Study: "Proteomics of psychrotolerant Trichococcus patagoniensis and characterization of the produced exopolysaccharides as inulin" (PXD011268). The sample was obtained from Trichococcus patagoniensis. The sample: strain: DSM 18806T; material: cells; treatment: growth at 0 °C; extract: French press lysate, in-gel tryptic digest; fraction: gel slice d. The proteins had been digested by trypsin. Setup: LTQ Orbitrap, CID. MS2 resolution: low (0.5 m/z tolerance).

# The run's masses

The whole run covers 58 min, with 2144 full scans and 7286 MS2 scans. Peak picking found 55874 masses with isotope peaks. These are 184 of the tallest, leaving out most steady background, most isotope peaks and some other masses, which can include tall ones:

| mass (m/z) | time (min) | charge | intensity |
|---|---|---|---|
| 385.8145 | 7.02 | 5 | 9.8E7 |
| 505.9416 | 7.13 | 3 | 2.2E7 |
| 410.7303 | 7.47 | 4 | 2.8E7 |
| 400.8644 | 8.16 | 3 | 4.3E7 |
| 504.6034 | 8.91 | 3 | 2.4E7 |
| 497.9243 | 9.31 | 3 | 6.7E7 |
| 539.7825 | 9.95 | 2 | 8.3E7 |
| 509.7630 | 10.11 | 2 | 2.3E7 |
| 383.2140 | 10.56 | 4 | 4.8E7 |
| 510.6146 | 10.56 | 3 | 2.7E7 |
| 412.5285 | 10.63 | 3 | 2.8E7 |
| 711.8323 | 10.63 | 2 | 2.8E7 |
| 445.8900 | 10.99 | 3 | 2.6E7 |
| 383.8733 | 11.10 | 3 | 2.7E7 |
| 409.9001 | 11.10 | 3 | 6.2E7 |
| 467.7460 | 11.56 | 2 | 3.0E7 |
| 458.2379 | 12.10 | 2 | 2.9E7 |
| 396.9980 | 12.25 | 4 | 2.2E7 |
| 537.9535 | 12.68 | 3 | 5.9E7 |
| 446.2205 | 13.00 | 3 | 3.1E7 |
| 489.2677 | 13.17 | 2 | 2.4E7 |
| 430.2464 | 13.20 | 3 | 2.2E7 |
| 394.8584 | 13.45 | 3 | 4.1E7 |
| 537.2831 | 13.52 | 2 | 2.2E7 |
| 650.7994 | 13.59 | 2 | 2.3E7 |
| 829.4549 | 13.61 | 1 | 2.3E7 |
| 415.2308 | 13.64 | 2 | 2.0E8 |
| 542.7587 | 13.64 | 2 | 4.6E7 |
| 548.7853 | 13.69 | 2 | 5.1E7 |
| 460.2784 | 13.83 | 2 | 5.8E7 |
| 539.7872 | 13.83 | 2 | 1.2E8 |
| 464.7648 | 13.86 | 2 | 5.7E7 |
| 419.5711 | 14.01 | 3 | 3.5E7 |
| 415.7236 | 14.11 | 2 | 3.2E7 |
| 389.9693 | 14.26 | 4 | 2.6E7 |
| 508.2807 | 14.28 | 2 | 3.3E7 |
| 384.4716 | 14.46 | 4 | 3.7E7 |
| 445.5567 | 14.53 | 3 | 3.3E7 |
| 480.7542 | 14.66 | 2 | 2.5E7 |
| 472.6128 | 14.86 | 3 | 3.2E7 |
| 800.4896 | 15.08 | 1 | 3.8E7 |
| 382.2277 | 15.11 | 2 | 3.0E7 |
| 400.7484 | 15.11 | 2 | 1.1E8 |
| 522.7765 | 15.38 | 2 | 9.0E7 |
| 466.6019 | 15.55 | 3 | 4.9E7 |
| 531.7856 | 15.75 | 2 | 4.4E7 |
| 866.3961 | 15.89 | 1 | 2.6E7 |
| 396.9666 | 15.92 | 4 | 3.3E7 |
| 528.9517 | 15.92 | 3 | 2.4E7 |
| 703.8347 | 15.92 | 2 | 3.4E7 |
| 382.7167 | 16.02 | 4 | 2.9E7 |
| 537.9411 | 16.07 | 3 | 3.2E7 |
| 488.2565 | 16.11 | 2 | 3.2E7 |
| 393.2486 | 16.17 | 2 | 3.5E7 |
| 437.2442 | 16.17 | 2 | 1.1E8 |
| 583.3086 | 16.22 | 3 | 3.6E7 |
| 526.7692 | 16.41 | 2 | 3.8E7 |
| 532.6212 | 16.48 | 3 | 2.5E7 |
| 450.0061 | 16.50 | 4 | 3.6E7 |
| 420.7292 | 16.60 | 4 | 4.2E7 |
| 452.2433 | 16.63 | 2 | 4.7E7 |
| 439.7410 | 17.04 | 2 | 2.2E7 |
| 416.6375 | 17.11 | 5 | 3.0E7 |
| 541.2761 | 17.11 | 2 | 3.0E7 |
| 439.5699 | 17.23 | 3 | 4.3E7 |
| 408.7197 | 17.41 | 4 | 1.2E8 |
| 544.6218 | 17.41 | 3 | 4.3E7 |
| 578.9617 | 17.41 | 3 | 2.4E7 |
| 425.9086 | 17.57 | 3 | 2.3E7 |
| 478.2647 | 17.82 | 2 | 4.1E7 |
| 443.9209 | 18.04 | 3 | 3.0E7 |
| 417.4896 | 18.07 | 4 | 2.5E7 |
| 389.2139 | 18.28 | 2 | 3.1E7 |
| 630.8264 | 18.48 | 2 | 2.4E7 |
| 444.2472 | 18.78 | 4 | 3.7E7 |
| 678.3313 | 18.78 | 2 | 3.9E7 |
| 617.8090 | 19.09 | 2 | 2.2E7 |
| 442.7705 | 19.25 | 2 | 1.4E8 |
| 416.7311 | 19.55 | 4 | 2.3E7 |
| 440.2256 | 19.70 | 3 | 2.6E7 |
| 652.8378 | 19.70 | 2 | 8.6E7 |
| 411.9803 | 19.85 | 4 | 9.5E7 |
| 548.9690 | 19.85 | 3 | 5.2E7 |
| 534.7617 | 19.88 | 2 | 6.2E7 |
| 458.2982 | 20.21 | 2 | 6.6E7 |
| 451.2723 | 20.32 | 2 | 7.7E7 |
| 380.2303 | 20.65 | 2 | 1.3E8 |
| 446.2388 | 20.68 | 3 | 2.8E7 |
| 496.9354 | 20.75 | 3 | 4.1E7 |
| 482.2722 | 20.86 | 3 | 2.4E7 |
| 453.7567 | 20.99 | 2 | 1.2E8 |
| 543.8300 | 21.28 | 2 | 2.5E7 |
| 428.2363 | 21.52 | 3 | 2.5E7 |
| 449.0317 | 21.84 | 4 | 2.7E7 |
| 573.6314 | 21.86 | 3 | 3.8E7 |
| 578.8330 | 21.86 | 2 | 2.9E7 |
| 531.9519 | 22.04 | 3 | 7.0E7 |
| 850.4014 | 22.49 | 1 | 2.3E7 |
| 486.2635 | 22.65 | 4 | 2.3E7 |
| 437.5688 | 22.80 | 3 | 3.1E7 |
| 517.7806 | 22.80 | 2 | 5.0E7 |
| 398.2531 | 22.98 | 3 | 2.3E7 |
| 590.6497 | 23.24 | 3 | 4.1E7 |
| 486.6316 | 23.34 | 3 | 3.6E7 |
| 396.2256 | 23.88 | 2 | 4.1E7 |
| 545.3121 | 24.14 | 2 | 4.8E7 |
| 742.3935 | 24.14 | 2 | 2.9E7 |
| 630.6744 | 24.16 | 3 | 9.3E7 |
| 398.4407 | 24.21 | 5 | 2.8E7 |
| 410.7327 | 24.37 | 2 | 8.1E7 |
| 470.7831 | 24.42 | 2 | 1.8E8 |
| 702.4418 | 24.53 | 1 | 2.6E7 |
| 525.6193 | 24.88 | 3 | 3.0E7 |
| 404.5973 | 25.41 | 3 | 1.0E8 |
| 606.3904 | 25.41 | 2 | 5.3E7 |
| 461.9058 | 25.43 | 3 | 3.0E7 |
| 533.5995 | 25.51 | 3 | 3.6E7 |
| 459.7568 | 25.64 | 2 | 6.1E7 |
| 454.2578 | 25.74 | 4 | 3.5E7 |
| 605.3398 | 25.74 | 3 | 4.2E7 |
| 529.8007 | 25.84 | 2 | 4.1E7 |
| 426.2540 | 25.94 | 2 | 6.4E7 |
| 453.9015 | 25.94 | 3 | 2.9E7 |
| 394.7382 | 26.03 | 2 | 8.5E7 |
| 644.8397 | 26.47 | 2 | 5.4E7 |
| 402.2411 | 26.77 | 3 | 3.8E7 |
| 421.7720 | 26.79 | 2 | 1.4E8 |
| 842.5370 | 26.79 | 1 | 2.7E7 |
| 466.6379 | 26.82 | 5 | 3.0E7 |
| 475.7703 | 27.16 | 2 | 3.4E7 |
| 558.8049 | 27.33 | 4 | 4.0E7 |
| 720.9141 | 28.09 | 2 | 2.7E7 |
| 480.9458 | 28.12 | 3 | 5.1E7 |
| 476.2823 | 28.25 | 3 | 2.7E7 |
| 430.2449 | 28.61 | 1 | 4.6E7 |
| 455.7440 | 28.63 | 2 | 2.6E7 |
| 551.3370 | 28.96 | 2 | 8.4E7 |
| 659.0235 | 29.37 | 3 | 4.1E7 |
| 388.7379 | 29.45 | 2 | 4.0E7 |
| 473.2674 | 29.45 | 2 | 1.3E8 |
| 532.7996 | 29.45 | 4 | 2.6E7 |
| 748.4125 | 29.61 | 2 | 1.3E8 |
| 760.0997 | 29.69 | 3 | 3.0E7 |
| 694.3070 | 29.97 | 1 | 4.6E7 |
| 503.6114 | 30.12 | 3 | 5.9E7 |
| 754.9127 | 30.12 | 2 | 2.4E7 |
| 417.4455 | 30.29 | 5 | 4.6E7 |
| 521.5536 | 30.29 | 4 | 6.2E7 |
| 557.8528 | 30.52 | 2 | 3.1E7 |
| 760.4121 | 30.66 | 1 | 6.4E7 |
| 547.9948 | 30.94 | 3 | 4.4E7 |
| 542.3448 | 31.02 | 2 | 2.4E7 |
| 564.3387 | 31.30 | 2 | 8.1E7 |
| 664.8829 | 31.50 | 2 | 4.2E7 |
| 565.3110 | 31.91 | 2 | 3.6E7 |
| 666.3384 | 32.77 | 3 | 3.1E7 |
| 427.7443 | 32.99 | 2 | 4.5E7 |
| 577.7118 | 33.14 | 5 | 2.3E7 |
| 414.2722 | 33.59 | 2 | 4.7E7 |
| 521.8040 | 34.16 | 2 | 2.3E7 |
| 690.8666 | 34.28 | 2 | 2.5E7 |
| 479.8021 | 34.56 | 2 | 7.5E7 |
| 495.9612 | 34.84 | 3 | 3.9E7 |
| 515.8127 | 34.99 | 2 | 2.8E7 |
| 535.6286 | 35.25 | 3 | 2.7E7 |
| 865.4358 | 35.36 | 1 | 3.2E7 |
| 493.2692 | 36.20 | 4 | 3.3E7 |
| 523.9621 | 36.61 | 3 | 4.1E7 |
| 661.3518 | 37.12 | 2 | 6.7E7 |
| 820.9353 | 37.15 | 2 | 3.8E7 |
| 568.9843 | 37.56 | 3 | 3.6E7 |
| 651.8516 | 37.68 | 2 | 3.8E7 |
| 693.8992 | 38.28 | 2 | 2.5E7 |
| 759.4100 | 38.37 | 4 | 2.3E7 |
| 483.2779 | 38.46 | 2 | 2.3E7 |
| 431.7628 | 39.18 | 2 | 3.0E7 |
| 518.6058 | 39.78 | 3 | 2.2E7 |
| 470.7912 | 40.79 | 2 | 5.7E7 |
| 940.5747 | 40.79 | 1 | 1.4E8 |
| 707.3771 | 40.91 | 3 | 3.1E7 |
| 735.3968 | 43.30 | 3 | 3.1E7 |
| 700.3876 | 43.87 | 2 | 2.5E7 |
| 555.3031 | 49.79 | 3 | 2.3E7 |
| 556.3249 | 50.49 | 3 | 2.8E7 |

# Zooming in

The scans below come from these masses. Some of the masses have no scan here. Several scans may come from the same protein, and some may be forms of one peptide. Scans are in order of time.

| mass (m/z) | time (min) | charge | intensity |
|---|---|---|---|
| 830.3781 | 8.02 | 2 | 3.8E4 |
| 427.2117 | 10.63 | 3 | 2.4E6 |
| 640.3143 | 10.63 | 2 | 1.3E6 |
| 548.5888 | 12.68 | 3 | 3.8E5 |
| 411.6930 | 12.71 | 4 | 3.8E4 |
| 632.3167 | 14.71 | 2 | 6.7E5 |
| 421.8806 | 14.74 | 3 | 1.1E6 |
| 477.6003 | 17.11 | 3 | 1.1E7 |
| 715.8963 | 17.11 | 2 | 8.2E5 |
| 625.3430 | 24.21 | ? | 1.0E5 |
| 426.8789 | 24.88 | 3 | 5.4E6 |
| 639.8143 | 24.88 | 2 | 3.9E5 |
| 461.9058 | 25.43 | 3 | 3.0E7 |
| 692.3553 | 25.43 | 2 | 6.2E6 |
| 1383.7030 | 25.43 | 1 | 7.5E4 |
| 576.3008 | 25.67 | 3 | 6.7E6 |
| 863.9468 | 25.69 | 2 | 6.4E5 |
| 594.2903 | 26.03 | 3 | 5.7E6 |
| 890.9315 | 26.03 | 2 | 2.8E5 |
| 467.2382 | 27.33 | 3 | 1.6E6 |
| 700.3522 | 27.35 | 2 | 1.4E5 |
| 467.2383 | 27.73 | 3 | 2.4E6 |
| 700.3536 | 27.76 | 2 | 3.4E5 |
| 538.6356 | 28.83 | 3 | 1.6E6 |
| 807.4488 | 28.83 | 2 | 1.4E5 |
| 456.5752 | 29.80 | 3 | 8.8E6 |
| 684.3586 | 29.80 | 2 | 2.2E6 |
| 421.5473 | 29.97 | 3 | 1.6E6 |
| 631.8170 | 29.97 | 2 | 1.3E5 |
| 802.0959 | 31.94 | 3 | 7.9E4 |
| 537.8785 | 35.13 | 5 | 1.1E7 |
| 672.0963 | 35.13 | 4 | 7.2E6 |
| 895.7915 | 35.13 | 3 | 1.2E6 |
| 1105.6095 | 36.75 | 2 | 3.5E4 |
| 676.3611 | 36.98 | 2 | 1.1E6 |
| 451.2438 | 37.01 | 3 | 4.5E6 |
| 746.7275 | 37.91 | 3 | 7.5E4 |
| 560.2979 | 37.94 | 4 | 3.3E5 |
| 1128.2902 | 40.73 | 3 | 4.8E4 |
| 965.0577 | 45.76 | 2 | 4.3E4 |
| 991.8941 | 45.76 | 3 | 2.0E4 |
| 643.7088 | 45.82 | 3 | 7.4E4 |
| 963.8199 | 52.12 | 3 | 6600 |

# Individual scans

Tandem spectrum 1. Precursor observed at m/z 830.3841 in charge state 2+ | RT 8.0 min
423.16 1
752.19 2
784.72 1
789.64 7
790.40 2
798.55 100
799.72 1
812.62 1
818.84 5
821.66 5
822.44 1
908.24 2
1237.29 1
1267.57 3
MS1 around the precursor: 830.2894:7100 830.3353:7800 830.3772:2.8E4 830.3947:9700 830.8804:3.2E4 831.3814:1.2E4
Peptide: RHESIENNASEAM(ox)R - 0.60 or something unlisted - 0.40
What each peak is:
mz,ion
423.16,b3
1267.57,b11

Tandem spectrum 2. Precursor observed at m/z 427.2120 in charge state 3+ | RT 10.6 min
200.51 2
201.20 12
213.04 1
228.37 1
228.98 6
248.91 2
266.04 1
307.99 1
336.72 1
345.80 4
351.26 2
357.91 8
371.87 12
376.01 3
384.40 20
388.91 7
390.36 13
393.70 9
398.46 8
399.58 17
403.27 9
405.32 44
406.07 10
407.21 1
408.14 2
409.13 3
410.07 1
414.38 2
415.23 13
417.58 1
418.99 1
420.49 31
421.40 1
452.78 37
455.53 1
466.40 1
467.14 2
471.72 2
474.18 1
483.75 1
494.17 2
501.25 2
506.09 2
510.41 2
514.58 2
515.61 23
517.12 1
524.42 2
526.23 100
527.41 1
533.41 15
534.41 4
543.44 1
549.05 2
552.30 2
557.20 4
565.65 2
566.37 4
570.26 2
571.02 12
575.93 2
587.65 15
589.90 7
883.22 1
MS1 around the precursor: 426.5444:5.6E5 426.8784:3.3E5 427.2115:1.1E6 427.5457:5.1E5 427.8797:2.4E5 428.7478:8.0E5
Peptide: DLM(ox)VDQSKKAE - 0.98
What each peak is:
mz,ion
345.80,y6²⁺
452.78,y8²⁺
526.23,y9²⁺
228.98,b2
376.01,b3
201.20,a2 or y2-H2O
403.27,y7²⁺ or b7²⁺

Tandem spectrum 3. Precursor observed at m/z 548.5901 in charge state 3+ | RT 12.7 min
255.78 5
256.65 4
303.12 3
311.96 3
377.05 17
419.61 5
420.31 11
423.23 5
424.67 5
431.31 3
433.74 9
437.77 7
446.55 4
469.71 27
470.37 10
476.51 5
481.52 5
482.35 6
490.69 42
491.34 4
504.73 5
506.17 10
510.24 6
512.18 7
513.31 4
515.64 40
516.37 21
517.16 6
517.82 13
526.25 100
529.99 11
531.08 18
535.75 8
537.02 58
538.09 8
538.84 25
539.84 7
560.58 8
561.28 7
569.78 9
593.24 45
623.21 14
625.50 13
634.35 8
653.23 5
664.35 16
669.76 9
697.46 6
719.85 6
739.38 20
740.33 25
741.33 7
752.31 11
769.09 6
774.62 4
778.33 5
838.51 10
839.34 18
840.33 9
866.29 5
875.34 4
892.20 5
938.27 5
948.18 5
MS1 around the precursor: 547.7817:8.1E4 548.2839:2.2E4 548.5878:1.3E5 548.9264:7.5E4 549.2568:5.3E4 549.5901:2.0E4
Peptide: RHESIENNASEAMR - 0.99
What each peak is:
mz,ion
377.05,y3
506.17,y4
593.24,y5
664.35,y6
778.33,y7
423.23,b3
510.24,b4
623.21,b5
752.31,b6
866.29,b7
433.74,b7²⁺
490.69,b8²⁺
526.25,b9²⁺
569.78,b10²⁺
634.35,b11²⁺
669.76,b12²⁺
875.34,y8-NH3

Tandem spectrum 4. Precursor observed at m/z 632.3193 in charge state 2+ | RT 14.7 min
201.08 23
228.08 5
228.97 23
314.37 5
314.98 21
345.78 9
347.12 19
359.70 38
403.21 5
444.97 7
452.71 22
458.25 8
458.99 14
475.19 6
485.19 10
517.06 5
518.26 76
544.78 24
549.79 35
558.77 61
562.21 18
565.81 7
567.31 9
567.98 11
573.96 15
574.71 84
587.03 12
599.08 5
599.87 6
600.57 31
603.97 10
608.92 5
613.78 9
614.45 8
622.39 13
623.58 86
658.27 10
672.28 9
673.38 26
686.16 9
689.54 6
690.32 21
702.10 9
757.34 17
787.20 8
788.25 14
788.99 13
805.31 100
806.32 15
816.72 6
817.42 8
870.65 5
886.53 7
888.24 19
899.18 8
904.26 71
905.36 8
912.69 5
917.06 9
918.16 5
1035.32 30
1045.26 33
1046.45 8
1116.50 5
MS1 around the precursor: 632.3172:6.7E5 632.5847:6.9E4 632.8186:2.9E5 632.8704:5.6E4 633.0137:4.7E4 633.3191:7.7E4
Compared with scan 2, the neutral mass is about 15.99 Da lighter. Recurring here: that scan's b2, y6²⁺ and y8²⁺. Shifted by that mass, divided by the ion's charge: that scan's y9²⁺ to 518.26.
Peptide: DLMVDQSKKAE - 0.99
What each peak is:
mz,ion
347.12,y3
475.19,y4
562.21,y5
690.32,y6
345.78,y6²⁺
805.31,y7
403.21,y7²⁺
904.26,y8
452.71,y8²⁺
1035.32,y9
518.26,y9²⁺
574.71,y10²⁺
228.97,b2
458.99,b4
573.96,b5
702.10,b6
1045.26,b9
1116.50,b10
558.77,b10²⁺
458.25,y4-NH3
672.28,y6-H2O
787.20,y7-H2O
788.25,y7-NH3
565.81,y10-H2O²⁺
899.18,b8-H2O
201.08,a2
623.58,p-H2O²⁺
806.32,y7 13C
905.36,y8 13C
1046.45,b9 13C

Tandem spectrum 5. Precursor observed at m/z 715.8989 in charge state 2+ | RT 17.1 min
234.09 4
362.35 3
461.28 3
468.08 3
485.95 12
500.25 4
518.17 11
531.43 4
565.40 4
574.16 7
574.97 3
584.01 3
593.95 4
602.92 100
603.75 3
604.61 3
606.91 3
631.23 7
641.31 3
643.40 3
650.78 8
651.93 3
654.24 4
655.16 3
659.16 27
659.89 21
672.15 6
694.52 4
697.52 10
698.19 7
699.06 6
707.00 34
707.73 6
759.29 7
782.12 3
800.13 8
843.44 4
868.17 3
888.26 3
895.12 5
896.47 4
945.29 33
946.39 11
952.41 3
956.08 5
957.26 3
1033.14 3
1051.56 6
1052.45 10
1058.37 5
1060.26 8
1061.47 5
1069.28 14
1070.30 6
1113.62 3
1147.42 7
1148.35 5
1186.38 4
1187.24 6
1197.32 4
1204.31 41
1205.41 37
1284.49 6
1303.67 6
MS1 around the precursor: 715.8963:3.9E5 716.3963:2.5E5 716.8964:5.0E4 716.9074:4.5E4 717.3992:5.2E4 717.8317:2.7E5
Peptide: IIGSDGEQLGVKSK - 0.99
What each peak is:
mz,ion
518.17,y5
631.23,y6
759.29,y7
888.26,y8
945.29,y9
1060.26,y10
1147.42,y11
574.16,y11²⁺
1204.31,y12
602.92,y12²⁺
659.16,y13²⁺
485.95,b5
672.15,b7
800.13,b8
1069.28,b11
1197.32,b12
1284.49,b13
1186.38,y12-H2O
468.08,b5-H2O
654.24,b7-H2O
782.12,b8-H2O
707.00,p-H2O²⁺
946.39,y9 13C
1070.30,b11 13C
1148.35,y11 13C
1205.41,y12 13C

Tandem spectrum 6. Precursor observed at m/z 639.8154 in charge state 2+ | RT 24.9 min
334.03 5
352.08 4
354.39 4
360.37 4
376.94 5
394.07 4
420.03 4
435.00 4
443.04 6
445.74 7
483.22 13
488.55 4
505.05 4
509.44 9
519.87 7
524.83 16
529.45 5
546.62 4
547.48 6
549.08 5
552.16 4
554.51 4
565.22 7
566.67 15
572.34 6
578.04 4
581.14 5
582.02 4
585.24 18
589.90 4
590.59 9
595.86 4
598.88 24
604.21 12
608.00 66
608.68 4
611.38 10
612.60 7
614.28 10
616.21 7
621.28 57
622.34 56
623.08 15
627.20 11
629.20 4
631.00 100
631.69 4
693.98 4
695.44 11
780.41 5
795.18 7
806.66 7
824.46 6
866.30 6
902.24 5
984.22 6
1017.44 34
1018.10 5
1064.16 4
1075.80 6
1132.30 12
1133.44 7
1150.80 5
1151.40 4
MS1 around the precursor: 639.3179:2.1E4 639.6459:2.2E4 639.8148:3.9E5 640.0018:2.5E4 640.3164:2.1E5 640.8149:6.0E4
Peptide: M(ox)FGFFKKDDK - 0.98
What each peak is:
mz,ion
780.41,y6
352.08,b3
1017.44,b8
509.44,b8²⁺
1132.30,b9
334.03,b3-H2O
566.67,y9²⁺ or b9²⁺
631.00,p-H2O²⁺
1133.44,b9 13C

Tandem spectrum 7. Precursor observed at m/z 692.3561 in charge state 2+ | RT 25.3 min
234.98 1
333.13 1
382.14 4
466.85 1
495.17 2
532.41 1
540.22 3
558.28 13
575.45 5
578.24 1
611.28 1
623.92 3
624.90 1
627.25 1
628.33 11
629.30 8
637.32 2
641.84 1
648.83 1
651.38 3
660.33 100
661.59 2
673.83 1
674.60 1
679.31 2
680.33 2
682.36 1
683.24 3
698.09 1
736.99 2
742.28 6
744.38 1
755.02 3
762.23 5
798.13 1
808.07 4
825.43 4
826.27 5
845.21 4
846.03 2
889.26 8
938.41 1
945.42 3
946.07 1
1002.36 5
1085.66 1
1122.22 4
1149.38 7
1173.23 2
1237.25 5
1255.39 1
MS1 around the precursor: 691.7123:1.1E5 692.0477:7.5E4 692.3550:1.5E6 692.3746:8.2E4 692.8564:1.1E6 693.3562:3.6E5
Peptide: SM(ox)FLM(ox)LAPKADK - 0.99
What each peak is:
mz,ion
558.28,y5
742.28,y7
889.26,y8
1002.36,y9
1149.38,y10
575.45,y10²⁺
382.14,b3
755.02,b6
826.27,b7
1122.22,b10
1237.25,b11
540.22,y5-H2O
623.92,b5-H2O
736.99,b6-H2O
808.07,b7-H2O
683.24,p-H2O²⁺

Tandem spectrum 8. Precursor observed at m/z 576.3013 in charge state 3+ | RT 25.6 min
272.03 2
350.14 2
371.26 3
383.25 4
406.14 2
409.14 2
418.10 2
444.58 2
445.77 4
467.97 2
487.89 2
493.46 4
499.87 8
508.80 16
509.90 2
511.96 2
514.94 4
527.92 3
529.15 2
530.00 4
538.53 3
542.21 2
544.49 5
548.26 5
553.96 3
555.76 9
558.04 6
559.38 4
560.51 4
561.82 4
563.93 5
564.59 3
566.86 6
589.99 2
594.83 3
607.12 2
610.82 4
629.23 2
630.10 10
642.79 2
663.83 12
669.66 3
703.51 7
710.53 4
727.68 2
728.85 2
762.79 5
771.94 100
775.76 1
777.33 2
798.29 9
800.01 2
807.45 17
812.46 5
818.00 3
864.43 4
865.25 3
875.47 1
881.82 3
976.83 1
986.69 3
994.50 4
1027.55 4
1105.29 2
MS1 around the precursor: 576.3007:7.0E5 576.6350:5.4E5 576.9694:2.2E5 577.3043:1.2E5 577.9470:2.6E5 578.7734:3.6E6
Peptide: LASELTDVSTIESHPK - 0.99
What each peak is:
mz,ion
710.53,y6
663.83,y12²⁺
771.94,y14²⁺
807.45,y15²⁺
630.10,b12²⁺
798.29,y15-H2O²⁺
383.25,b4-H2O

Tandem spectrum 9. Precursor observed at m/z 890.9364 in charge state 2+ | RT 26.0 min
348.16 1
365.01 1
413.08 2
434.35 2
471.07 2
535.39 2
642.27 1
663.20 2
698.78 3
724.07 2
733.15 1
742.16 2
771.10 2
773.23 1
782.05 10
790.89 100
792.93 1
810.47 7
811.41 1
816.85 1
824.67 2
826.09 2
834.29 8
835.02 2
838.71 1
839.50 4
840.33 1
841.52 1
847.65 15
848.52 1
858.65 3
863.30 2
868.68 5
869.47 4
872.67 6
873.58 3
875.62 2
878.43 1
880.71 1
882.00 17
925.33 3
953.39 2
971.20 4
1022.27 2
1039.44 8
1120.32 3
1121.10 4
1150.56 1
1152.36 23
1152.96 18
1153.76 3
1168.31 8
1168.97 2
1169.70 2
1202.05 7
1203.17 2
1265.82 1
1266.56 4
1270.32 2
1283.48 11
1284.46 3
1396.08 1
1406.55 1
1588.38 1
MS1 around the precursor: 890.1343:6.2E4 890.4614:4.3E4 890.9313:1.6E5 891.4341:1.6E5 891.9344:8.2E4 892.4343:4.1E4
Peptide: LSPSIDENDFQTKMR - 0.99
What each peak is:
mz,ion
535.39,y4
810.47,y6
925.33,y7
1039.44,y8
1168.31,y9
1283.48,y10
698.78,y11²⁺
790.89,y13²⁺
834.29,y14²⁺
971.20,b9
1022.27,y8-NH3
1266.56,y10-NH3
782.05,y13-H2O²⁺
724.07,b7-H2O
882.00,p-H2O²⁺
811.41,y6 13C
1284.46,y10 13C

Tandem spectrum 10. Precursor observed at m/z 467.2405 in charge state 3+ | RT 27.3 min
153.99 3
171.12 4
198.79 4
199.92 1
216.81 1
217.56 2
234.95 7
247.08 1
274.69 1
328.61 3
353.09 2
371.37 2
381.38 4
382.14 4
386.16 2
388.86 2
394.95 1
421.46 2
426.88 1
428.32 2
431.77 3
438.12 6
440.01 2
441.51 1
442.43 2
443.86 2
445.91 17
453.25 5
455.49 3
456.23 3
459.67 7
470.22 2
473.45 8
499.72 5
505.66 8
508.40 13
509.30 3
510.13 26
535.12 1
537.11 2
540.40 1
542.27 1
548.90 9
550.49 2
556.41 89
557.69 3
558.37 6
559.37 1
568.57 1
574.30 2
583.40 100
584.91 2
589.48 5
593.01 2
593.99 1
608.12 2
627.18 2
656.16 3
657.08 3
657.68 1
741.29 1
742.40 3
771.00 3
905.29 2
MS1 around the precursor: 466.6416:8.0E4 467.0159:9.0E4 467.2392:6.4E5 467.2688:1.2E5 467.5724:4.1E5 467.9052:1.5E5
Compared with scan 7, this peptide measures about 16.00 Da heavier. Shared peaks include scan 7's y5 and y7. Moved by the same mass, divided by the ion's charge: that scan's y10²⁺ to 583.40.
Peptide: SM(ox)FLM(diox)LAPKADK - 0.90
What each peak is:
mz,ion
558.37,y5
742.40,y7
453.25,y8²⁺
510.13,y9²⁺
583.40,y10²⁺
657.08,y11²⁺
234.95,b2
559.37,y5 13C

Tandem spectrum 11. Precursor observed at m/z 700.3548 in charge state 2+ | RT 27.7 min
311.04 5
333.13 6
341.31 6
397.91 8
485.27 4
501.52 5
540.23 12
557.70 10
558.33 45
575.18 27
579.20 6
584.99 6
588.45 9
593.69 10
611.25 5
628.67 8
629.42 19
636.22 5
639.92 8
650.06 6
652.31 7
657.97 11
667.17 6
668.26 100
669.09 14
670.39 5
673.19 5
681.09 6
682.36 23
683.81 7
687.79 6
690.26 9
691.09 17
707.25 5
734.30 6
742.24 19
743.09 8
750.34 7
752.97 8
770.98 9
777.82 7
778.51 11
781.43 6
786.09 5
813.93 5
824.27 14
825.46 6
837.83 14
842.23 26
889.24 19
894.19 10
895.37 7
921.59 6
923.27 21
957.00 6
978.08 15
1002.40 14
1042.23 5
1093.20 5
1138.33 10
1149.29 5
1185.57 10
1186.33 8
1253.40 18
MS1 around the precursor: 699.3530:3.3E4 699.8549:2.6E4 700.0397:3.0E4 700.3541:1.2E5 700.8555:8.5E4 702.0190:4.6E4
Relative to scan 7, this peptide measures about 16.00 Da heavier. The peaks in common include scan 7's y5, y7, y8, y9 and y10²⁺. Shifted by that mass: that scan's b3 to 397.91, b6 to 770.98, b7 to 842.23, b10 to 1138.33, b11 to 1253.40.
Peptide: SM(diox)FLM(ox)LAPKADK - 0.85 or something unlisted - 0.15
What each peak is:
mz,ion
333.13,y3
558.33,y5
629.42,y6
742.24,y7
889.24,y8
1002.40,y9
575.18,y10²⁺
397.91,b3
657.97,b5
770.98,b6
842.23,b7
1138.33,b10
1253.40,b11
540.23,y5-H2O
611.25,y6-H2O
639.92,b5-H2O
824.27,b7-H2O
691.09,p-H2O²⁺
743.09,y7 13C
825.46,b7-H2O 13C

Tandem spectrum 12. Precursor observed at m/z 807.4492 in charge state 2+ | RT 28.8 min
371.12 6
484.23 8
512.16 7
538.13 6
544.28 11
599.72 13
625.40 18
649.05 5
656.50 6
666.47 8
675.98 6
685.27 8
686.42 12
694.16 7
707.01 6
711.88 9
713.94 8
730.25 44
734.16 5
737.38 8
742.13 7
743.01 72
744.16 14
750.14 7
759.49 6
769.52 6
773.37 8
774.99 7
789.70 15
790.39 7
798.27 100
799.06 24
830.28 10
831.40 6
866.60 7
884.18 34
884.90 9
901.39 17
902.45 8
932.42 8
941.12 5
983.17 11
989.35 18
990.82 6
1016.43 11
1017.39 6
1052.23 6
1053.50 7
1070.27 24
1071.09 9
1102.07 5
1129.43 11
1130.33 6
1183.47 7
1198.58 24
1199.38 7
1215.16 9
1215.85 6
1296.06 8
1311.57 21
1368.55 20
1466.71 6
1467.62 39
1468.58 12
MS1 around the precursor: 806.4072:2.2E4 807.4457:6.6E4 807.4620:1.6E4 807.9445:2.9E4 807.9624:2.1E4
Peptide: ELRIIGSDGEQLGVK - 0.99
What each peak is:
mz,ion
544.28,y5
730.25,y7
932.42,y9
989.35,y10
686.42,y13²⁺
743.01,y14²⁺
512.16,b4
625.40,b5
769.52,b7
884.18,b8
1070.27,b10
1311.57,b12
1368.55,b13
1467.62,b14
1466.71,y14-H2O
1053.50,b10-NH3
371.12,a3
484.23,a4
1198.58,b11 or y12-NH3
798.27,p-H2O²⁺
1071.09,b10 13C
1468.58,b14 13C

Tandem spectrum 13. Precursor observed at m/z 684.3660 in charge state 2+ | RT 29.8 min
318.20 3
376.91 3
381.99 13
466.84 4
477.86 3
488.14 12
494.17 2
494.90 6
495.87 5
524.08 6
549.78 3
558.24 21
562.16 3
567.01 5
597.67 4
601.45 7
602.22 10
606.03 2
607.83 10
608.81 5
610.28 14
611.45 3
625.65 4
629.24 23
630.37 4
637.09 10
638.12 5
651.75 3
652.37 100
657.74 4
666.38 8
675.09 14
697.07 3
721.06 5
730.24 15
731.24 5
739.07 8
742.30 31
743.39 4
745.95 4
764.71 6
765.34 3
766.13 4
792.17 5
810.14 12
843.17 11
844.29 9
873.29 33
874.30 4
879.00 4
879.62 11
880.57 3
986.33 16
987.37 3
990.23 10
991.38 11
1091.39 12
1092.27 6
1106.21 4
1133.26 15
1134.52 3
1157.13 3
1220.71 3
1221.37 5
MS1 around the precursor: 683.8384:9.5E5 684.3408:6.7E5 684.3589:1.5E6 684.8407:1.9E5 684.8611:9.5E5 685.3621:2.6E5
Against scan 7, the neutral mass is about 15.98 Da lighter. Recurring here: scan 7's b3, y5 and y7. Moved by the same mass: that scan's b6 to 739.07, b7 to 810.14, b11 to 1221.37, y8 to 873.29, y9 to 986.33.
Peptide: SM(ox)FLMLAPKADK - 0.90
What each peak is:
mz,ion
558.24,y5
629.24,y6
742.30,y7
873.29,y8
986.33,y9
1133.26,y10
381.99,b3
739.07,b6
810.14,b7
1221.37,b11
721.06,b6-H2O
792.17,b7-H2O
675.09,p-H2O²⁺
630.37,y6 13C
743.39,y7 13C
874.30,y8 13C
987.37,y9 13C

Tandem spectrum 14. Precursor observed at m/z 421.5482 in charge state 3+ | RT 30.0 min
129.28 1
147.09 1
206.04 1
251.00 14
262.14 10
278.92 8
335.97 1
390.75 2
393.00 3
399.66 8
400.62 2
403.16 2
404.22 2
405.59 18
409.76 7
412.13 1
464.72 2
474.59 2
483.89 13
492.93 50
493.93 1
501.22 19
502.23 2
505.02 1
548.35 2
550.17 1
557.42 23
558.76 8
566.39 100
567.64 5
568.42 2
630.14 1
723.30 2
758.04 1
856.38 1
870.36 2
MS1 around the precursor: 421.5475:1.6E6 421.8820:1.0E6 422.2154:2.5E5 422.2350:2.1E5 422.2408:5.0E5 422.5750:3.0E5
Peptide: MFGFFKKDDK - 0.99
What each peak is:
mz,ion
262.14,y2
390.75,y6²⁺
492.93,y8²⁺
566.39,y9²⁺
278.92,b2
501.22,b8²⁺
558.76,b9²⁺
483.89,y8-H2O²⁺
557.42,y9-H2O²⁺
251.00,a2

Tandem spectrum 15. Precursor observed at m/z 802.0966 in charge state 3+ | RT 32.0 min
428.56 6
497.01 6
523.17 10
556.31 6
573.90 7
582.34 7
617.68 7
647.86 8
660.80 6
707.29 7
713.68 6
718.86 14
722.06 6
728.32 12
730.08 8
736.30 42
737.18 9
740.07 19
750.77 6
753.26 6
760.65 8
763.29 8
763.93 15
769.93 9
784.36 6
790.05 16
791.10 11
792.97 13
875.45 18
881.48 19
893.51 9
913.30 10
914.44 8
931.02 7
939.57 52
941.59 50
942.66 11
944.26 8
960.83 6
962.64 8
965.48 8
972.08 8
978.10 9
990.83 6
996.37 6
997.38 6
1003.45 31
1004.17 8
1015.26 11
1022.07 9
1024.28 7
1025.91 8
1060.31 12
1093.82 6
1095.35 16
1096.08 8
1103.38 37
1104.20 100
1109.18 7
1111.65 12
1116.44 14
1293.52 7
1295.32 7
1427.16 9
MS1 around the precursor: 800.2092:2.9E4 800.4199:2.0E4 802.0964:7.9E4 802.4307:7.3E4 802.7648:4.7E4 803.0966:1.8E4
Peptide: VVSLKEVRLSPSIDENDFQTK - 0.99
What each peak is:
mz,ion
523.17,y4
881.48,y7
996.37,y8
1293.52,y11
939.57,y16²⁺
1003.45,y17²⁺
1060.31,y18²⁺
707.29,y18³⁺
1103.38,y19²⁺
736.30,y19³⁺
1111.65,b10
556.31,b10²⁺
941.59,b17²⁺
1015.26,b18²⁺
893.51,b8-H2O

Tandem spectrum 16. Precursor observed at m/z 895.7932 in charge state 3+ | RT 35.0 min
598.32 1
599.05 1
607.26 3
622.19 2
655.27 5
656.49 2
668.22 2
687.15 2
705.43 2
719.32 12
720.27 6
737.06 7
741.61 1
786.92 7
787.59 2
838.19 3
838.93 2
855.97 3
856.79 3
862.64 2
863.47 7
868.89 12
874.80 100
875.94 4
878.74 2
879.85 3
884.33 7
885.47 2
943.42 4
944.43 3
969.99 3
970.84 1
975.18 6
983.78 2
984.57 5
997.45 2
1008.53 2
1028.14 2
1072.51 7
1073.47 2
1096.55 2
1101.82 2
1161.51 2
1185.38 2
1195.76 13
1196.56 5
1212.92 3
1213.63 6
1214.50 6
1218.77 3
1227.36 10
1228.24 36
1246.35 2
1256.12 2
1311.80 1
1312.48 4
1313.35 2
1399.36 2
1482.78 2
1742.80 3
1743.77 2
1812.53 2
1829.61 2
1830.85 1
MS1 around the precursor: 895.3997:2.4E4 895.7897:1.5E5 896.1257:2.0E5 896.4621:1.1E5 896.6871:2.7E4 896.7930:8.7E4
Peptide: VLDRLASELTDVSTIESHPKM(ox)DGR - 0.99
What each peak is:
mz,ion
719.32,y6
943.42,y8
1072.51,y9
737.06,y13²⁺
786.92,y21³⁺
884.33,b8
997.45,b9
1213.63,b11
607.26,b11²⁺
1742.80,b16
1227.36,b22²⁺
1195.76,b11-H2O
1482.78,b14-H2O
975.18,b18-H2O²⁺
1218.77,b22-H2O²⁺
720.27,y6 13C
885.47,b8 13C
944.43,y8 13C
1073.47,y9 13C
1743.77,b16 13C

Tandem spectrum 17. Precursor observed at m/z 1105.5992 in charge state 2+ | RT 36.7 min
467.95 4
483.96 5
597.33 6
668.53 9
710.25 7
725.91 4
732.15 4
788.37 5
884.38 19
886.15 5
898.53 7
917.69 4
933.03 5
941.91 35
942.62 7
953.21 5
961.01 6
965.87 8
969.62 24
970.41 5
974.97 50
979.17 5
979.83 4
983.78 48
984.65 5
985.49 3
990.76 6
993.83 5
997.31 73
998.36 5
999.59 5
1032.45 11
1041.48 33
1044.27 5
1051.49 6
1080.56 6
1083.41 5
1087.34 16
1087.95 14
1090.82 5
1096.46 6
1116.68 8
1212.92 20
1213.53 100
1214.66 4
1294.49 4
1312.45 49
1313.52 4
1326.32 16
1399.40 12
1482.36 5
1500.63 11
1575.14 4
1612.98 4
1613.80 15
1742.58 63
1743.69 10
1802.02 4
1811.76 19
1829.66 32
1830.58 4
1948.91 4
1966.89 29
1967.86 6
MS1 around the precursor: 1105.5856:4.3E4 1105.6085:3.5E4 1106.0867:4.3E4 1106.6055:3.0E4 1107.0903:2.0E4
Compared with scan 16, this peptide measures about 475.17 Da lighter. The peaks in common include scan 16's b8 and b16. Moved by the same mass: that scan's y8 to 467.95 (y4 here).
Peptide: VLDRLASELTDVSTIESHPK - 0.99
What each peak is:
mz,ion
467.95,y4
710.25,y6
898.53,y8
1326.32,y12
941.91,y17²⁺
999.59,y18²⁺
483.96,b4
668.53,b6
884.38,b8
1312.45,b12
1399.40,b13
1500.63,b14
1742.58,b16
1829.66,b17
1966.89,b18
983.78,b18²⁺
1032.45,b19²⁺
1080.56,b10-H2O
1294.49,b12-H2O
1811.76,b17-H2O
1948.91,b18-H2O
974.97,b18-H2O²⁺
969.62,a9
997.31,y9 or b9
1213.53,y11 or b11
1613.80,b15 or y15
1096.46,p-H2O²⁺
1313.52,b12 13C
1743.69,b16 13C
1830.58,b17 13C
1967.86,b18 13C

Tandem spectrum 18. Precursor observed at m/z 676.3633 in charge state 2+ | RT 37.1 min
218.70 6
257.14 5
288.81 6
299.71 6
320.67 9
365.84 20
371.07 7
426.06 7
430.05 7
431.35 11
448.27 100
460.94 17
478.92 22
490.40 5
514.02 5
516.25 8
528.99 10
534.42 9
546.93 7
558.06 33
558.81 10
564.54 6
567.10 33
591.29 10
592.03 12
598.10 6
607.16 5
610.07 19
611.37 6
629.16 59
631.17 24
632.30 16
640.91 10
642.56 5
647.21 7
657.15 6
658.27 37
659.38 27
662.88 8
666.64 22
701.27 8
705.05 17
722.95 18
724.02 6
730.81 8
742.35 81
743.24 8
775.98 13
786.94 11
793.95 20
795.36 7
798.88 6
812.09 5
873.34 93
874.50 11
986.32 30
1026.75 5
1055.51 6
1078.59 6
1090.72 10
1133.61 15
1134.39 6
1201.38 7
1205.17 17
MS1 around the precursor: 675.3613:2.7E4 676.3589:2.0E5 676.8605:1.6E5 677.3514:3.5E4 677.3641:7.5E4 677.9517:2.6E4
Against scan 13, this peptide measures about 16.01 Da lighter. The peaks in common include scan 13's y5, y6, y7, y8, y9 and y10. Shifted by that mass: that scan's b3 to 365.84, b6 to 722.95, b7 to 793.95, b11 to 1205.17.
Peptide: SMFLMLAPKADK - 0.99
What each peak is:
mz,ion
558.06,y5
629.16,y6
742.35,y7
873.34,y8
986.32,y9
1133.61,y10
567.10,y10²⁺
218.70,b2
365.84,b3
478.92,b4
610.07,b5
722.95,b6
793.95,b7
1205.17,b11
592.03,b5-H2O
705.05,b6-H2O
460.94,y4 or b4-H2O
724.02,b6 13C
743.24,y7 13C
874.50,y8 13C

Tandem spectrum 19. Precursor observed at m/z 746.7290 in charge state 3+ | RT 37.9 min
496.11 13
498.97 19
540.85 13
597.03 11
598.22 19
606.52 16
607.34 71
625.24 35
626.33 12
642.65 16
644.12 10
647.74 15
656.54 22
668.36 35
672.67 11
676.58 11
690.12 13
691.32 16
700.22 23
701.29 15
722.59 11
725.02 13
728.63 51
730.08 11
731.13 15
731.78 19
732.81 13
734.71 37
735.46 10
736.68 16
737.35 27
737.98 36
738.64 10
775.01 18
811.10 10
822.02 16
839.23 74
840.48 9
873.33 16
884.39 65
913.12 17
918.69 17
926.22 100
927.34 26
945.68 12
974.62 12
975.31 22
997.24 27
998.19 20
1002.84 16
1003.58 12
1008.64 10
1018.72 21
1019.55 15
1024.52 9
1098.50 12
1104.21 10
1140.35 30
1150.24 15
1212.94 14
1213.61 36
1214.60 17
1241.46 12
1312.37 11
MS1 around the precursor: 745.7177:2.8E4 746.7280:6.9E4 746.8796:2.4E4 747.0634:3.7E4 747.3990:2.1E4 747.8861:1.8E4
Against scan 17, this peptide measures about 27.98 Da heavier. The peaks in common include scan 17's b6 and b8. Moved by the same mass: that scan's y4 to 496.11, y6 to 737.98, y8 to 926.22.
Peptide: VLDRLASELTDVSTIES(fo)HPK - 0.85 or something unlisted - 0.15
What each peak is:
mz,ion
496.11,y4
625.24,y5
737.98,y6
839.23,y7
926.22,y8
1140.35,y10
1241.46,y11
597.03,b5
668.36,b6
884.39,b8
1098.50,b10
1213.61,b11
607.34,b11²⁺
700.22,b13²⁺
737.35,b7-H2O
626.33,y5 13C
927.34,y8 13C
1214.60,b11 13C

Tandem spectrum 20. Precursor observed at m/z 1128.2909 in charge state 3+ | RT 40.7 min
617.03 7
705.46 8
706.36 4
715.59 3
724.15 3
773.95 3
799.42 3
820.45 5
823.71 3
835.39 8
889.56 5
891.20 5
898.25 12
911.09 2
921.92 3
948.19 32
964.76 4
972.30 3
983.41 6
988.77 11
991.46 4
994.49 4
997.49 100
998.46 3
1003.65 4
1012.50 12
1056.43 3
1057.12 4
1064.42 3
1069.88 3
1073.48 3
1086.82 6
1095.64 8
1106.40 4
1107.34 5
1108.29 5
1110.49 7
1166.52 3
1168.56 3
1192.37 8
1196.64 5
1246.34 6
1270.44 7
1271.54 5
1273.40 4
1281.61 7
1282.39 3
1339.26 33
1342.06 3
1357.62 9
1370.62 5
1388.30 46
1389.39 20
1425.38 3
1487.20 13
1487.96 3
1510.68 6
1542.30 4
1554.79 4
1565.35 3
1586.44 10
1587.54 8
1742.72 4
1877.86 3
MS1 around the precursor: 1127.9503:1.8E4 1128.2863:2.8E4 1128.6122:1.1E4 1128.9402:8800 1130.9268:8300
Peptide: GKLPVEKEILYSPANGVVVPVSDVADPVFSQK isolated at M+1 - 0.99
What each peak is:
mz,ion
891.20,y8
1192.37,y11
1388.30,y13
1586.44,y15
1742.72,y17
1056.43,y21²⁺
1542.30,y29²⁺
994.49,b9
1107.34,b10
1270.44,b11
1357.62,b12
898.25,b17²⁺
948.19,b18²⁺
997.49,b19²⁺
1095.64,b21²⁺
1196.64,b23²⁺
1281.61,b25²⁺
1339.26,b26²⁺
1510.68,b29²⁺
972.30,y9-H2O
1273.40,y12-H2O
1877.86,b18-NH3
988.77,b19-H2O²⁺ or b19-NH3²⁺
1271.54,b11 13C
1389.39,y13 13C
1587.54,y15 13C

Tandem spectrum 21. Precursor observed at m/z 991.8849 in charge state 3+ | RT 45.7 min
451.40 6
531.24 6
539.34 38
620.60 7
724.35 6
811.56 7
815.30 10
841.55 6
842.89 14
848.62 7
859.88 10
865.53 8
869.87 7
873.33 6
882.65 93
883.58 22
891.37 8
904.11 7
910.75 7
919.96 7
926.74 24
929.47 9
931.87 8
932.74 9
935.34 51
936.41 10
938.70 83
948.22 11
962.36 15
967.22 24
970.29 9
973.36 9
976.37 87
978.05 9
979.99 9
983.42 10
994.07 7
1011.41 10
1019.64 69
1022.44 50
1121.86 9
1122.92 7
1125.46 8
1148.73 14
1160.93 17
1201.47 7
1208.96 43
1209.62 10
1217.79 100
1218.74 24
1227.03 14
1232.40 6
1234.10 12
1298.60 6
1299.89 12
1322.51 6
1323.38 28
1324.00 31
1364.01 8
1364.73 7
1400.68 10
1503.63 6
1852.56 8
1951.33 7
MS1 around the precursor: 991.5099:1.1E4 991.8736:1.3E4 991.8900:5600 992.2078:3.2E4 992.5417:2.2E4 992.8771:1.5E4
Peptide: SKSDALQIAEAANLDLVLVSPNANPPVAR - 0.90
What each peak is:
mz,ion
539.34,y5
724.35,y7
935.34,y9
1022.44,y10
926.74,b18²⁺
976.37,b19²⁺
1019.64,b20²⁺
1125.46,b22²⁺
1160.93,b23²⁺
1364.73,b27²⁺
1400.68,b28²⁺
1234.10,y24-H2O²⁺
1208.96,b24-H2O²⁺
1011.41,b20-H2O²⁺ or b20-NH3²⁺
936.41,y9 13C

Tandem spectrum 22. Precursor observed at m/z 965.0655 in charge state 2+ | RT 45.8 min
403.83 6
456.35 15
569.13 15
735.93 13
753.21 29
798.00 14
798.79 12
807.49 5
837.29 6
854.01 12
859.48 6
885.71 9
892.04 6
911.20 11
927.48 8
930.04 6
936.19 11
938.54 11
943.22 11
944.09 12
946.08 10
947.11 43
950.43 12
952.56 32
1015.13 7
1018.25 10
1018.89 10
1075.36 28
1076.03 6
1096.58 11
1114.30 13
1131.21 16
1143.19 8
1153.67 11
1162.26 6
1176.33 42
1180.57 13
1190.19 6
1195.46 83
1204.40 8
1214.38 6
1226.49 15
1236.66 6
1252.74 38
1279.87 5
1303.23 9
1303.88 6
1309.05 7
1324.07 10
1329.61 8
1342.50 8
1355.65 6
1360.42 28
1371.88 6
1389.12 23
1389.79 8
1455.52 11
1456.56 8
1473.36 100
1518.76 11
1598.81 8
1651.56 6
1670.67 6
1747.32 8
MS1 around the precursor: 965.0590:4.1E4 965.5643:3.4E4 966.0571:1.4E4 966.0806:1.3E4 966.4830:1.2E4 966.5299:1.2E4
Peptide: ALLLENVTGGYTQLPVIK - 0.90
What each peak is:
mz,ion
569.13,y5
1018.25,y9
1075.36,y10
1176.33,y11
1518.76,y14
753.21,b7
854.01,b8
911.20,b9
1131.21,b11
1360.42,b13
1473.36,b14
943.22,y8-H2O
837.29,b8-NH3
950.43,b10-H2O
1114.30,b11-NH3
1214.38,b12-H2O
1342.50,b13-H2O
1455.52,b14-H2O
1651.56,b16-H2O
1204.40,a12

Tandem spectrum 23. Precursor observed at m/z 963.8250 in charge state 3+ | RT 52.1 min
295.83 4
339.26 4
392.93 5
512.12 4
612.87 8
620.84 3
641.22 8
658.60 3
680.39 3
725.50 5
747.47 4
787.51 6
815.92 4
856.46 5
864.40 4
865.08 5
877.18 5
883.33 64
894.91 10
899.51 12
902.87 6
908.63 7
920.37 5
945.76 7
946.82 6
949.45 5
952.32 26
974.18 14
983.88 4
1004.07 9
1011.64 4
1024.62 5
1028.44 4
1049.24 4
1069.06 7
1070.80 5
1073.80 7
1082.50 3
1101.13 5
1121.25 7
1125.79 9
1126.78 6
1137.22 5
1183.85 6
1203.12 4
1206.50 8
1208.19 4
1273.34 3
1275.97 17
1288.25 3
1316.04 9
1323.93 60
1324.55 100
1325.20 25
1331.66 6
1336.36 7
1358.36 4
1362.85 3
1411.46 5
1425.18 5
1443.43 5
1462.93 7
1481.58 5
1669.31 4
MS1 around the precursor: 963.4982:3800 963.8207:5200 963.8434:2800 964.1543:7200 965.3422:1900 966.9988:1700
Peptide: QLPALDDEFAKDVDEEVASLDELKAK isolated at M+1 - 0.90
What each peak is:
mz,ion
1073.80,y10
1331.66,y12
894.91,y16²⁺
1004.07,y18²⁺
1125.79,y20²⁺
1183.85,y21²⁺
1275.97,y23²⁺
1324.55,y24²⁺
883.33,y24³⁺
339.26,b3
908.63,b16²⁺
1336.36,b24²⁺
1316.04,y24-NH3²⁺
864.40,b8-H2O
1082.50,b10-H2O
899.51,b16-H2O²⁺

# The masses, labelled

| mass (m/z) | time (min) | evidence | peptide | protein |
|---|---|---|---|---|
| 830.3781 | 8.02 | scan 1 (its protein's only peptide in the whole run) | RHESIENNASEAM(ox)R (uncertain) | Cof subfamily protein (Haloacid dehalogenase superfamily)/HAD superfamily hydrolase (TIGR01484 family) (A0A2T5IRB3), if the peptide is right (rests on one peptide) |
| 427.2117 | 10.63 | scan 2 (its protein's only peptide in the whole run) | DLM(ox)VDQSKKAE | mscL (rests on one peptide) |
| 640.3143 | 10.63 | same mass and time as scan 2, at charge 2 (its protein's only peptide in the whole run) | DLM(ox)VDQSKKAE | mscL (rests on one peptide) |
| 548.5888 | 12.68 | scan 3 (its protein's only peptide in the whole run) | RHESIENNASEAMR | Cof subfamily protein (Haloacid dehalogenase superfamily)/HAD superfamily hydrolase (TIGR01484 family) (A0A2T5IRB3) (rests on one peptide) |
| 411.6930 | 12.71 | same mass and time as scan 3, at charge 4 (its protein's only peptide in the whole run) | RHESIENNASEAMR | Cof subfamily protein (Haloacid dehalogenase superfamily)/HAD superfamily hydrolase (TIGR01484 family) (A0A2T5IRB3) (rests on one peptide) |
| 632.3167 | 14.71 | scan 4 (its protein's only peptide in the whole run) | DLMVDQSKKAE | mscL (rests on one peptide) |
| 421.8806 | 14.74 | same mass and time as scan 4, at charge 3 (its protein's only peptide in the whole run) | DLMVDQSKKAE | mscL (rests on one peptide) |
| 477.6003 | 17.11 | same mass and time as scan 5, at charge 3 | IIGSDGEQLGVKSK | infC |
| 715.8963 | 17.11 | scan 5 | IIGSDGEQLGVKSK | infC |
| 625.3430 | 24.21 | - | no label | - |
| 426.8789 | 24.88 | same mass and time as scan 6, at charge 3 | M(ox)FGFFKKDDK | PTS system glucose-specific IIA component (A0A2T5IN44) |
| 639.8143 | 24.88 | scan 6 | M(ox)FGFFKKDDK | PTS system glucose-specific IIA component (A0A2T5IN44) |
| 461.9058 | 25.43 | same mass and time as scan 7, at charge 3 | SM(ox)FLM(ox)LAPKADK | infC |
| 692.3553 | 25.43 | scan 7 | SM(ox)FLM(ox)LAPKADK | infC |
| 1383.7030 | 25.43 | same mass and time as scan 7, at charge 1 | SM(ox)FLM(ox)LAPKADK | infC |
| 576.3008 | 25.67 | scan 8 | LASELTDVSTIESHPK | infC |
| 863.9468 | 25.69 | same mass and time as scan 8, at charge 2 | LASELTDVSTIESHPK | infC |
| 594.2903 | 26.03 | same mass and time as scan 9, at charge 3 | LSPSIDENDFQTKMR | infC |
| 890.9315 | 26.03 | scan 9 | LSPSIDENDFQTKMR | infC |
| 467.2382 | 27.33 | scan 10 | SM(ox)FLM(diox)LAPKADK | infC |
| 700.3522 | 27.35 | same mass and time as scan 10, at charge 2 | SM(ox)FLM(diox)LAPKADK | infC |
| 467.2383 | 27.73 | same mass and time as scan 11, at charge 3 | SM(diox)FLM(ox)LAPKADK | infC |
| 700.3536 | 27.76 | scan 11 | SM(diox)FLM(ox)LAPKADK | infC |
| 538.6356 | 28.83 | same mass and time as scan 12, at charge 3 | ELRIIGSDGEQLGVK | infC |
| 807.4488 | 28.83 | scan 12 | ELRIIGSDGEQLGVK | infC |
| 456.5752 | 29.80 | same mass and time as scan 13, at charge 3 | SM(ox)FLMLAPKADK | infC |
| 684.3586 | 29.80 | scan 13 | SM(ox)FLMLAPKADK | infC |
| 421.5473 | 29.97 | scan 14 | MFGFFKKDDK | PTS system glucose-specific IIA component (A0A2T5IN44) |
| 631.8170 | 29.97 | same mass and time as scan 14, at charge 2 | MFGFFKKDDK | PTS system glucose-specific IIA component (A0A2T5IN44) |
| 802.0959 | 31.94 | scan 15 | VVSLKEVRLSPSIDENDFQTK | infC |
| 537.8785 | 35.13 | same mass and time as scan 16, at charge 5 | VLDRLASELTDVSTIESHPKM(ox)DGR | infC |
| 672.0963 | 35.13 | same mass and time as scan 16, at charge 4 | VLDRLASELTDVSTIESHPKM(ox)DGR | infC |
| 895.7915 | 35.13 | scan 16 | VLDRLASELTDVSTIESHPKM(ox)DGR | infC |
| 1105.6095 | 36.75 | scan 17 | VLDRLASELTDVSTIESHPK | infC |
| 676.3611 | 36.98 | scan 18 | SMFLMLAPKADK | infC |
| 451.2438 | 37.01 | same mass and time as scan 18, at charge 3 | SMFLMLAPKADK | infC |
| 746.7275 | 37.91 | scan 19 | VLDRLASELTDVSTIES(fo)HPK | infC |
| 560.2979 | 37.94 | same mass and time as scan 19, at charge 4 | VLDRLASELTDVSTIES(fo)HPK | infC |
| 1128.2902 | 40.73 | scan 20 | GKLPVEKEILYSPANGVVVPVSDVADPVFSQK isolated at M+1 | PTS system glucose-specific IIA component (A0A2T5IN44) |
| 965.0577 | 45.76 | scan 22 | ALLLENVTGGYTQLPVIK | ABC-2 type transport system ATP-binding protein (A0A2T5IQV8) |
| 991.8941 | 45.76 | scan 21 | SKSDALQIAEAANLDLVLVSPNANPPVAR | infC |
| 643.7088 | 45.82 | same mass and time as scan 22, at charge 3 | ALLLENVTGGYTQLPVIK | ABC-2 type transport system ATP-binding protein (A0A2T5IQV8) |
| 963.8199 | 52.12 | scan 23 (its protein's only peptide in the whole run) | QLPALDDEFAKDVDEEVASLDELKAK isolated at M+1 | tig (rests on one peptide) |

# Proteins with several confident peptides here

- Scans 5, 7, 8, 9, 10, 11, 12, 13, 15, 16, 17, 18, 19 and 21: 9 peptides of Translation initiation factor IF-3 (infC, A0A2T5IQY1). These scans cover residues 11-54, 78-100 and 132-167 of its 167 residues.
- Scans 6, 14 and 20: 2 peptides of PTS system glucose-specific IIA component (C8U37_105127, A0A2T5IN44). These scans cover residues 1-10 and 12-43 of its 169 residues.